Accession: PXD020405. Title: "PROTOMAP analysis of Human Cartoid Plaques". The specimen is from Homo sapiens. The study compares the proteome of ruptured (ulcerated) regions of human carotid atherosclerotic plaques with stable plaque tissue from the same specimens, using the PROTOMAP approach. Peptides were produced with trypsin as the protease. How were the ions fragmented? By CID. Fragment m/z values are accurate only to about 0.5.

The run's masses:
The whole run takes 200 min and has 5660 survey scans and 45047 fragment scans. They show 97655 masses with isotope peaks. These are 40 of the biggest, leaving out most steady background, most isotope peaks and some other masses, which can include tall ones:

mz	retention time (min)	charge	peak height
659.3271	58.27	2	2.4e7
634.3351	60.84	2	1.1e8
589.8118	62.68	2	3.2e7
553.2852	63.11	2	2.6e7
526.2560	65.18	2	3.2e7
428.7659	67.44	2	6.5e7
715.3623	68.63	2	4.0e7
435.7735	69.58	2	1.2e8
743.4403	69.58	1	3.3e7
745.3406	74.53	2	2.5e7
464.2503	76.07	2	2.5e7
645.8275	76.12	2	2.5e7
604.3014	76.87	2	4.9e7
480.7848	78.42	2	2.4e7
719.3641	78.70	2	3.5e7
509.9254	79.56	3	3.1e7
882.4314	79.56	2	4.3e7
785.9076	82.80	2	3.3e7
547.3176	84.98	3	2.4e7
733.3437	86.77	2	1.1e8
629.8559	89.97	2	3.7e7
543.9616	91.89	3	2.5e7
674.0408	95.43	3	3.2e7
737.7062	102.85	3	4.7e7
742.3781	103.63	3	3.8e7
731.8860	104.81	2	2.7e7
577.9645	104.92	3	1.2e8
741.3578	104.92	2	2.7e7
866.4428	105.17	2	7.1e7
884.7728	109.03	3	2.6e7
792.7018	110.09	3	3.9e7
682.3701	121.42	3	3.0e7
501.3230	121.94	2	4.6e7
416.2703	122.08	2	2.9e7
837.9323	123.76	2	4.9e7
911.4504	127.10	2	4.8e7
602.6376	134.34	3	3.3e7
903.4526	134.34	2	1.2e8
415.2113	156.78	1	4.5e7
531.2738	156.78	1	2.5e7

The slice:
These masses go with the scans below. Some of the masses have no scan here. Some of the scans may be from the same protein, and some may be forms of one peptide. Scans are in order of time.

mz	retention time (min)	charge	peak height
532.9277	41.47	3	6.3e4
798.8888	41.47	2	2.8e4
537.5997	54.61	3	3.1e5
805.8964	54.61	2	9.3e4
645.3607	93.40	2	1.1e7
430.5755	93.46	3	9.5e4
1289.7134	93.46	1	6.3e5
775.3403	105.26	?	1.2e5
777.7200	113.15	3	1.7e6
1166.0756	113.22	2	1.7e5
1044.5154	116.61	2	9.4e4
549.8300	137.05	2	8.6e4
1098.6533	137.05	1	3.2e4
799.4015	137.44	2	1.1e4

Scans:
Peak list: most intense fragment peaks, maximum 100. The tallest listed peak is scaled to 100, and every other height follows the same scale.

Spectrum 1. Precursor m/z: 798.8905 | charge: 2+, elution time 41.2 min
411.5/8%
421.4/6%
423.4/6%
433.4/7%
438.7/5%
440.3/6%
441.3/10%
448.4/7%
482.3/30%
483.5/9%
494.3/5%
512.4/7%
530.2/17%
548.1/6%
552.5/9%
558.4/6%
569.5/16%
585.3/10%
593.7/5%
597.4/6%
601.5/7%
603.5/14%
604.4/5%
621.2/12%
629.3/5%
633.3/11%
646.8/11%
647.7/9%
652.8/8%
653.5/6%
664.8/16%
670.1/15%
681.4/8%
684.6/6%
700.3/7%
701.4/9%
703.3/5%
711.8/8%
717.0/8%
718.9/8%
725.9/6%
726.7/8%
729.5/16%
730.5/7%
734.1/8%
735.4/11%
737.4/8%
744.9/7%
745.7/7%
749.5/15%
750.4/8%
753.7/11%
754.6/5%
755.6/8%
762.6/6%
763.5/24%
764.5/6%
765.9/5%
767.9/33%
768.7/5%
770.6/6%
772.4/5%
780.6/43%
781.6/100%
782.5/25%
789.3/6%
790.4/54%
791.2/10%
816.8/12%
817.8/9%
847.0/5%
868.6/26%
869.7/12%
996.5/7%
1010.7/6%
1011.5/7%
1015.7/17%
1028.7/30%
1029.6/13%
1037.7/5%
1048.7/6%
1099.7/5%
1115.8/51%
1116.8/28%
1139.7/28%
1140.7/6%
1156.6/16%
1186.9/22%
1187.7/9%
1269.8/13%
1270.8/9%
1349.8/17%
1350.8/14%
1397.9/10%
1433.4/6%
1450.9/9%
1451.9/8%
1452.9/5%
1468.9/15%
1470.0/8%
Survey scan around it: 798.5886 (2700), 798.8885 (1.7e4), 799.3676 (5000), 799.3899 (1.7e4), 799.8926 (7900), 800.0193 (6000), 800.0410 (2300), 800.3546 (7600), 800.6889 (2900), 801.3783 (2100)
Shortlist:
  KAGALQC(+57.02)SPSDAYTK [very high, 99%]
Explained peaks: 411.5 [y_3+] | 423.4 [b_5-H2O+] | 482.3 [y_4+] | 483.5 [y_4+ isotope] | 552.5 [b_6-NH3+] | 569.5 [b_6+] | 597.4 [y_5+] | 684.6 [y_6+] | 729.5 [b_7+] | 730.5 [b_7+ isotope] | 763.5 [y_7-H2O+] | 781.6 [y_7+] | 782.5 [y_7+ isotope] | 790.4 [precursor-H2O++] | 868.6 [y_8+] | 869.7 [y_8+ isotope] | 1010.7 [y_9-H2O+] | 1011.5 [y_9-NH3+] | 1028.7 [y_9+] | 1029.6 [y_9+ isotope] | 1115.8 [b_11+] | 1116.8 [b_11+ isotope] | 1156.6 [y_10+] | 1186.9 [b_12+] | 1187.7 [b_12+ isotope] | 1269.8 [y_11+] | 1270.8 [y_11+ isotope] | 1349.8 [b_13+] | 1350.8 [b_13+ isotope] | 1397.9 [y_13+] | 1450.9 [b_14+] | 1468.9 [y_14+] | 1470.0 [y_14+ isotope]

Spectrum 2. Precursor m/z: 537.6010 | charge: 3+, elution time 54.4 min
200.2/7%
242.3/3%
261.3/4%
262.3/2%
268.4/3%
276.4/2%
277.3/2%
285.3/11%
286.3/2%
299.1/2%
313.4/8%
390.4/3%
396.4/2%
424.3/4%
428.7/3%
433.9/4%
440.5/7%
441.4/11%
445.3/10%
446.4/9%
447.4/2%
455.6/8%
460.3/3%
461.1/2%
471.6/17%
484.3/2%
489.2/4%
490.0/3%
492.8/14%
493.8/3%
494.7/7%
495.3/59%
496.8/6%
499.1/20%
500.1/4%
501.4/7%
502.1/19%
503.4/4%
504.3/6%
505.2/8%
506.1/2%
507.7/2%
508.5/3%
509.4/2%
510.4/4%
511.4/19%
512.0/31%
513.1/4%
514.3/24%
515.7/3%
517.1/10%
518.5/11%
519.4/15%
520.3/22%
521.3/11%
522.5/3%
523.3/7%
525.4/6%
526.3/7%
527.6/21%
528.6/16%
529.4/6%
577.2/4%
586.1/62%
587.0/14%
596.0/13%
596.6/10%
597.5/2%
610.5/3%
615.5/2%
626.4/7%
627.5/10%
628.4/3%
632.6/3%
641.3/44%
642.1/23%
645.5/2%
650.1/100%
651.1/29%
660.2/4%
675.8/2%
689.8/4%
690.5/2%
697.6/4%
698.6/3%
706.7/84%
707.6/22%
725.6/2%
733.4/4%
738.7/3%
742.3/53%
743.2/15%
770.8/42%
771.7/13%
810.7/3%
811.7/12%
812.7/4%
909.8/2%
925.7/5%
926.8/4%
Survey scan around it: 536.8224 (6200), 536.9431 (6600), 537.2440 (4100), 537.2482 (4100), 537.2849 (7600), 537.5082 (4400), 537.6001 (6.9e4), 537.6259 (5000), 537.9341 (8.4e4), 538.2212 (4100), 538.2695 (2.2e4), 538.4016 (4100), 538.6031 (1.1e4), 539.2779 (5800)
Shortlist:
  AGALQC(+71.04)SPSDAYTKK [high, 90%]
Explained peaks: 200.2 [b_3+] | 313.4 [b_4+] | 441.4 [b_5+] | 471.6 [y_12+++] | 495.3 [y_13+++] | 499.1 [y_9++] | 514.3 [y_14+++] | 586.1 [y_10++] | 610.5 [y_5+] | 650.1 [y_11++] | 706.7 [y_12++] | 742.3 [y_13++] | 770.8 [y_14++]

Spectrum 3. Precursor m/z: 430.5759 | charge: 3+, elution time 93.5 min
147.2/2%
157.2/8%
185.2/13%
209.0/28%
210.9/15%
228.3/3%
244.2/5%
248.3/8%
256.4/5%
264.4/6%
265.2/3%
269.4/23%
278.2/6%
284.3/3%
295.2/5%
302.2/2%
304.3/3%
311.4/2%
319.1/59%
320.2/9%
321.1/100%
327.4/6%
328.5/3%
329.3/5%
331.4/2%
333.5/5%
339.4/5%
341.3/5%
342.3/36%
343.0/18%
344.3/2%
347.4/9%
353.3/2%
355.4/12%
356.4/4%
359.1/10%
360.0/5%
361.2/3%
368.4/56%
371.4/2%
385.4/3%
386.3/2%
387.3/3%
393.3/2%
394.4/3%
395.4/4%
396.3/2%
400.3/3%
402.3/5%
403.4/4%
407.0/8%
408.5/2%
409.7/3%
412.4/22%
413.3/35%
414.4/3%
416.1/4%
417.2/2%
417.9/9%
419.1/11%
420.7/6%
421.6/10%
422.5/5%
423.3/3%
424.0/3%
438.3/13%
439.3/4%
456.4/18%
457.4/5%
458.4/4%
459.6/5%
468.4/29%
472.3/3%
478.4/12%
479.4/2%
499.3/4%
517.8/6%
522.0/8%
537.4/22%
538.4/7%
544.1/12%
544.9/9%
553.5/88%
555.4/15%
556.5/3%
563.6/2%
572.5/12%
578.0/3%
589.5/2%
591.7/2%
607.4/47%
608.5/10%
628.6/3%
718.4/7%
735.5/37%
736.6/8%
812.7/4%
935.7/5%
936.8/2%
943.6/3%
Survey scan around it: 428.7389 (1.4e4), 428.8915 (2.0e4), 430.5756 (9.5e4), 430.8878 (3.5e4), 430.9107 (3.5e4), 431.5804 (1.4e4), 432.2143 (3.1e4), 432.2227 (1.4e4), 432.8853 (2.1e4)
Shortlist:
  AIAVTVQEMVTK [very high, 99%]
Explained peaks: 147.2 [y_1+] | 157.2 [a_2+] | 185.2 [b_2+] | 228.3 [a_3+] | 248.3 [y_2+] | 269.4 [b_6-H2O++] | 329.3 [y_3-H2O+] | 342.3 [b_7++] | 347.4 [y_3+] | 355.4 [b_4+] | 356.4 [b_4+ isotope] | 368.4 [y_6++] | 417.9 [y_7++] | 438.3 [b_5-H2O+] | 439.3 [b_5-H2O+ isotope] | 456.4 [b_5+] | 457.4 [b_5+ isotope] | 468.4 [y_8++] | 478.4 [y_4+] | 479.4 [y_4+ isotope] | 537.4 [b_6-H2O+] | 538.4 [b_6-H2O+ isotope] | 553.5 [y_10++] | 555.4 [b_6+] | 556.5 [b_6+ isotope] | 572.5 [b_11++] | 607.4 [y_5+] | 608.5 [y_5+ isotope] | 735.5 [y_6+] | 736.6 [y_6+ isotope] | 943.6 [b_9+]

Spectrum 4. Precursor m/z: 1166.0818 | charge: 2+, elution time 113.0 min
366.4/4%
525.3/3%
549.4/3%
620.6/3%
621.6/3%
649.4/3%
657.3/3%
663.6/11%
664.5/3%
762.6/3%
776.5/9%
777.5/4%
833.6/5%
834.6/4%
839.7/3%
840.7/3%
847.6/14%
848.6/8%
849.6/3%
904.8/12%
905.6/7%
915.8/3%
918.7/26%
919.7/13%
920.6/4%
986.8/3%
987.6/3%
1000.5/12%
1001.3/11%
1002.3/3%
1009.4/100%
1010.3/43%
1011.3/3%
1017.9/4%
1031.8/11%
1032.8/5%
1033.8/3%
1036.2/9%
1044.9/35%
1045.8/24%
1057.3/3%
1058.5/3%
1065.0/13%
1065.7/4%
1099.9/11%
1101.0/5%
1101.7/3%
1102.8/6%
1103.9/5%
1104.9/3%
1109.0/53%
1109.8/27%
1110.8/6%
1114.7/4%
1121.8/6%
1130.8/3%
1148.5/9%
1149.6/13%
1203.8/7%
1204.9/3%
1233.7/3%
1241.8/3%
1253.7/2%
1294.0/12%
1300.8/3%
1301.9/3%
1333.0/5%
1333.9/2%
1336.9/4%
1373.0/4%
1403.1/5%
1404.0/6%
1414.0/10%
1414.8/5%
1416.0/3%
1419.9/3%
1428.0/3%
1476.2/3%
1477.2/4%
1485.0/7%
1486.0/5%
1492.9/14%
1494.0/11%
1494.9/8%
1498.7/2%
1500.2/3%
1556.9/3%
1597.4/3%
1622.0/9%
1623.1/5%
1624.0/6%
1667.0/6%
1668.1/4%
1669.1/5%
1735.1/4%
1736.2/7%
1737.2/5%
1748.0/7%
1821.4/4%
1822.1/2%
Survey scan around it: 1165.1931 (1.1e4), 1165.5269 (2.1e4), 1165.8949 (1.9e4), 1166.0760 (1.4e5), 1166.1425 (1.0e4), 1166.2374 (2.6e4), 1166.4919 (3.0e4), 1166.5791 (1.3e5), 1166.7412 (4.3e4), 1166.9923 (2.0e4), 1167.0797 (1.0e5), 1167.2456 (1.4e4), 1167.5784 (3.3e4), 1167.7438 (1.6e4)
Shortlist:
  DKAPGQLEC(+57.02)ETAIAALNSC(+57.02)LR(+14.02) [high, 85%]
Explained peaks: 549.4 [y_4+] | 663.6 [y_5+] | 664.5 [y_5+ isotope] | 776.5 [y_6+] | 777.5 [y_6+ isotope] | 839.7 [b_8+] | 847.6 [y_7+] | 848.6 [y_7+ isotope] | 918.7 [y_8+] | 919.7 [y_8+ isotope] | 1009.4 [y_18++] | 1031.8 [y_9+] | 1032.8 [y_9+ isotope] | 1044.9 [y_19++] | 1099.9 [y_20-H2O++] | 1102.8 [y_10+] | 1103.9 [y_10+ isotope] | 1109.0 [y_20++] | 1203.8 [y_11+] | 1204.9 [y_11+ isotope] | 1300.8 [b_12+] | 1301.9 [b_12+ isotope] | 1333.0 [y_12+] | 1333.9 [y_12+ isotope] | 1414.0 [b_13+] | 1414.8 [b_13+ isotope] | 1485.0 [b_14+] | 1486.0 [b_14+ isotope] | 1492.9 [y_13+] | 1494.0 [y_13+ isotope] | 1622.0 [y_14+] | 1623.1 [y_14+ isotope] | 1669.1 [b_16+] | 1735.1 [y_15+]

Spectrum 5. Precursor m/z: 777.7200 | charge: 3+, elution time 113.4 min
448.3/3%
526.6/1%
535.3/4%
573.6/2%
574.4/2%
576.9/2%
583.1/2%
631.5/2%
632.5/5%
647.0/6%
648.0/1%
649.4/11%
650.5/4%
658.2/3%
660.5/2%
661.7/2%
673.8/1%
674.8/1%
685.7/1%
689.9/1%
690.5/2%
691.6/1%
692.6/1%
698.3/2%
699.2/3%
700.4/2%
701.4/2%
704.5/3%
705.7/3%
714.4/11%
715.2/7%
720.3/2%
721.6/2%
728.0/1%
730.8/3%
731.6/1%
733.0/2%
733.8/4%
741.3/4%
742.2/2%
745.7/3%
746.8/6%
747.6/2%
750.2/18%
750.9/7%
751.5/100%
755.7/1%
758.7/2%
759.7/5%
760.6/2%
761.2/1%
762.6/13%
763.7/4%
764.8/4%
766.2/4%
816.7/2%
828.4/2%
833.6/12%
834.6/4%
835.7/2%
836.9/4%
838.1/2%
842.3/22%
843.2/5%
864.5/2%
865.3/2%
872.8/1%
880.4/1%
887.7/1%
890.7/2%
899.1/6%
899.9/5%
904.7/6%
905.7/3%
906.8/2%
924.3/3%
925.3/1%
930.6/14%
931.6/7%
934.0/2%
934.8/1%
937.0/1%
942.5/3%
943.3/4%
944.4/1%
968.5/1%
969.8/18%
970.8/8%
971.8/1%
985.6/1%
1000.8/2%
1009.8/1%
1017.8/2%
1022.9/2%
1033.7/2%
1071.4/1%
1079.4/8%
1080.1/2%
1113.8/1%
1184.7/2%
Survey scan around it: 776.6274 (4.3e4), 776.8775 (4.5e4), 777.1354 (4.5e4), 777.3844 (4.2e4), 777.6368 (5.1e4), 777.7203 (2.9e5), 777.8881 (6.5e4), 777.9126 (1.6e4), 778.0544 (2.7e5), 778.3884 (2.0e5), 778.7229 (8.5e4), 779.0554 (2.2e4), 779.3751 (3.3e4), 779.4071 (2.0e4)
Shortlist:
  DKAPGQLEC(+71.04)ETAIAALNSC(+57.02)LR [low, 55%]
Explained peaks: 448.3 [y_3+] | 535.3 [y_4+] | 649.4 [y_5+] | 650.5 [y_5+ isotope] | 714.4 [b_13++] | 750.2 [b_14++] | 762.6 [y_6+] | 763.7 [y_6+ isotope] | 833.6 [y_7+] | 834.6 [y_7+ isotope] | 842.3 [b_16++] | 899.1 [b_17++] | 904.7 [y_8+] | 905.7 [y_8+ isotope] | 1079.4 [b_20++]

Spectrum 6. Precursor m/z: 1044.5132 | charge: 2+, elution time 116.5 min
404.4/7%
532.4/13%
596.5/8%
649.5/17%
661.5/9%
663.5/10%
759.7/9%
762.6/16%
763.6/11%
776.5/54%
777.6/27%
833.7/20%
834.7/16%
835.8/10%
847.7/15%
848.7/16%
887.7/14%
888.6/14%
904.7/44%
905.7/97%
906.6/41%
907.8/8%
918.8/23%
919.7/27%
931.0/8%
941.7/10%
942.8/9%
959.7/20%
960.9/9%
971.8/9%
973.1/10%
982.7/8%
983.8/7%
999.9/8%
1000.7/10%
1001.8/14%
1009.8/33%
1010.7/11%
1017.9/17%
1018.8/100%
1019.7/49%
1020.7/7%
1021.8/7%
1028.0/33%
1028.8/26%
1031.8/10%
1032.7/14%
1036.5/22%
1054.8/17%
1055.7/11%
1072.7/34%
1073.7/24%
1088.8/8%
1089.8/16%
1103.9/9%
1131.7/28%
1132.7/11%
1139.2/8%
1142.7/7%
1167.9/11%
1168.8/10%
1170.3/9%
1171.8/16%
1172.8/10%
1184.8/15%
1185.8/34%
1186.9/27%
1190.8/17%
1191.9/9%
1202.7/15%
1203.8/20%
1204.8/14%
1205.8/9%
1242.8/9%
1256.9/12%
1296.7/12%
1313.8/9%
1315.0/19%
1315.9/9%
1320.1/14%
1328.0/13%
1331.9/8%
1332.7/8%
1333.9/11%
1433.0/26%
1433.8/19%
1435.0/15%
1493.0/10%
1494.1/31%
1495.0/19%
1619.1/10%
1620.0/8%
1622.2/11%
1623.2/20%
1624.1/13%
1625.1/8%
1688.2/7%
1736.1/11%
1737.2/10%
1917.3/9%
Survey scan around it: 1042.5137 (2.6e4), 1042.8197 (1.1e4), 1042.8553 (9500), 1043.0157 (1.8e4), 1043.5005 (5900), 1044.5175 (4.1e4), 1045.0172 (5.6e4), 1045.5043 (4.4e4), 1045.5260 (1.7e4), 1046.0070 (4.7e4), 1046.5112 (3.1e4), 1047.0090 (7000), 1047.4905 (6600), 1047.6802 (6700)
Relative to scan 4, this peptide measures about 243.14 Da lighter. Shared peaks include that scan's y_12+ and y_13+. Shifted by that mass: scan 4's b_8+ to 596.5 (b_6+ here).
Shortlist:
  APGQLEC(+57.02)E(+14.02)TAIAALNSC(+57.02)LR [moderate, 75%]
Explained peaks: 596.5 [b_6+] | 649.5 [y_5+] | 762.6 [y_6+] | 904.7 [y_8+] | 999.9 [y_18-H2O++] | 1332.7 [y_12+] | 1493.0 [y_13+]

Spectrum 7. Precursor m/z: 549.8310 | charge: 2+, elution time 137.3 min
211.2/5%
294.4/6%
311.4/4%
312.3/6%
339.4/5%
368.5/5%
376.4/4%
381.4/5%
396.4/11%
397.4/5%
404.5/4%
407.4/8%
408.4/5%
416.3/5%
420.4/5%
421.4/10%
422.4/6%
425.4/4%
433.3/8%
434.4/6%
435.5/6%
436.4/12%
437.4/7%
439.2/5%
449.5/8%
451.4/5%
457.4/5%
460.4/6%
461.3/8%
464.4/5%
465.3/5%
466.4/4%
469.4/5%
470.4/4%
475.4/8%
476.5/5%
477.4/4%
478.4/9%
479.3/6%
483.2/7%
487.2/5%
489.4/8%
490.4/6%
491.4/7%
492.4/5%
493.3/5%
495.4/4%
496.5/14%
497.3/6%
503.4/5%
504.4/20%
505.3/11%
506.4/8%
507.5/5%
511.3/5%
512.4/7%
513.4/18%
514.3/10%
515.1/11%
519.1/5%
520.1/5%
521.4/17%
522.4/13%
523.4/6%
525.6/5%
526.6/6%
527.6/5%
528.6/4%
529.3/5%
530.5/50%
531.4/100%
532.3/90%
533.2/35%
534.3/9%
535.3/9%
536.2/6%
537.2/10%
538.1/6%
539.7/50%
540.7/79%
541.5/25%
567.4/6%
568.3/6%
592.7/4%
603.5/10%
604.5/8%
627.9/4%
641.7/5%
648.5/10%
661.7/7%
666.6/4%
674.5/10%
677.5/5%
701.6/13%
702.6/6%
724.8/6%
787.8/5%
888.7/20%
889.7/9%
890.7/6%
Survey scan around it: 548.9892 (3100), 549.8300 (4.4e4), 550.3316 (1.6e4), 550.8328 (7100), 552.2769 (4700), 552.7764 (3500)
Shortlist:
  PLTLAAVGAASK [very high, 99%]
Explained peaks: 211.2 [b_2+] | 294.4 [b_3-H2O+] | 312.3 [b_3+] | 376.4 [y_4+] | 407.4 [b_4-H2O+] | 425.4 [b_4+] | 433.3 [y_5+] | 478.4 [b_5-H2O+] | 496.5 [b_5+] | 497.3 [b_5+ isotope] | 540.7 [precursor-H2O++] | 567.4 [b_6+] | 603.5 [y_7+] | 648.5 [b_7-H2O+] | 666.6 [b_7+] | 674.5 [y_8+] | 888.7 [y_10+] | 889.7 [y_10+ isotope]

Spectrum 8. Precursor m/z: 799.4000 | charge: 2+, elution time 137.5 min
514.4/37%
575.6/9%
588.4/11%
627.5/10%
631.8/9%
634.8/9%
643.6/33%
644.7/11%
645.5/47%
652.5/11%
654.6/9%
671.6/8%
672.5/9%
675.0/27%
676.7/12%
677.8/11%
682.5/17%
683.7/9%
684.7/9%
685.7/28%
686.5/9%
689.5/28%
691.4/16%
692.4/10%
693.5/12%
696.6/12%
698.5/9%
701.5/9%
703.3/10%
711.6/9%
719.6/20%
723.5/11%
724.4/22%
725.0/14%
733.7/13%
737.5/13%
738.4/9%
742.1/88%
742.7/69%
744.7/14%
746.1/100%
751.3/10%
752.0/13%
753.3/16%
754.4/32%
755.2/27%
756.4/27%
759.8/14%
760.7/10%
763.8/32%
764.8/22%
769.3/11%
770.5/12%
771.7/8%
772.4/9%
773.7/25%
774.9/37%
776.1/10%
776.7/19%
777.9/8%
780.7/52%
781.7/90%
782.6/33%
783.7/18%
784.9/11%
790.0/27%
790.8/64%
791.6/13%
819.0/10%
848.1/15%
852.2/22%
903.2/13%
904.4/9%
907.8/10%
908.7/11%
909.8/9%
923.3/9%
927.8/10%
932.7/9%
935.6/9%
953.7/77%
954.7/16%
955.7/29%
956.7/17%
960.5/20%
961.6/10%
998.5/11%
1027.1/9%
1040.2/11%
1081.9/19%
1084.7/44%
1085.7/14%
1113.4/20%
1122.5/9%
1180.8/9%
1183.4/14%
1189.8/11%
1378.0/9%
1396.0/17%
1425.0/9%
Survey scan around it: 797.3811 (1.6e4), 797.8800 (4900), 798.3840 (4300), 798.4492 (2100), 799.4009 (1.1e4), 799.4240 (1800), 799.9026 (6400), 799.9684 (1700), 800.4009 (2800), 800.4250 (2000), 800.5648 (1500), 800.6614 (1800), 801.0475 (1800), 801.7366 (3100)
Shortlist:
  VSQMAQYFEPLTLA [moderate, 70%]
Explained peaks: 514.4 [y_5+] | 627.5 [b_6-H2O+] | 643.6 [y_6+] | 644.7 [y_6+ isotope] | 645.5 [b_6+] | 790.8 [precursor-H2O++] | 953.7 [y_8+] | 954.7 [y_8+ isotope] | 955.7 [b_8+] | 956.7 [b_8+ isotope] | 1081.9 [y_9+] | 1084.7 [b_9+] | 1085.7 [b_9+ isotope] | 1396.0 [b_12+]

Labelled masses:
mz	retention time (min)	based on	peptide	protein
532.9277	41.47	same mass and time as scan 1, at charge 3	KAGALQC(+57.02)SPSDAYTK	TLN1
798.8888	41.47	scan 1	KAGALQC(+57.02)SPSDAYTK	TLN1
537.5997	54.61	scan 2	AGALQC(+71.04)SPSDAYTKK	TLN1
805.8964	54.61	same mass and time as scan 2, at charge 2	AGALQC(+71.04)SPSDAYTKK	TLN1
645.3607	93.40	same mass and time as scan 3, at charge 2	AIAVTVQEMVTK	TLN1
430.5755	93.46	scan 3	AIAVTVQEMVTK	TLN1
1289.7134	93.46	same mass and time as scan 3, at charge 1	AIAVTVQEMVTK	TLN1
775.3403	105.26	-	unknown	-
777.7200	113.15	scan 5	DKAPGQLEC(+71.04)ETAIAALNSC(+57.02)LR (uncertain)	TLN1, if the peptide is right
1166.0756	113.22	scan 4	DKAPGQLEC(+57.02)ETAIAALNSC(+57.02)LR(+14.02)	TLN1
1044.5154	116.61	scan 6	APGQLEC(+57.02)E(+14.02)TAIAALNSC(+57.02)LR (uncertain)	TLN1, if the peptide is right
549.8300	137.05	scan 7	PLTLAAVGAASK	TLN1
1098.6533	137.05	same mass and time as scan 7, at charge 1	PLTLAAVGAASK	TLN1
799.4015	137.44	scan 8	VSQMAQYFEPLTLA (uncertain)	TLN1, if the peptide is right

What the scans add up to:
- Scans 1, 2, 3, 4 and 7: 5 peptides of Talin-1 (TLN1, Q9Y490). These scans cover residues 1653-1673, 1740-1751, 1863-1874 and 1933-1948 of its 2541 residues. Scans 5, 6 and 8 may belong here too.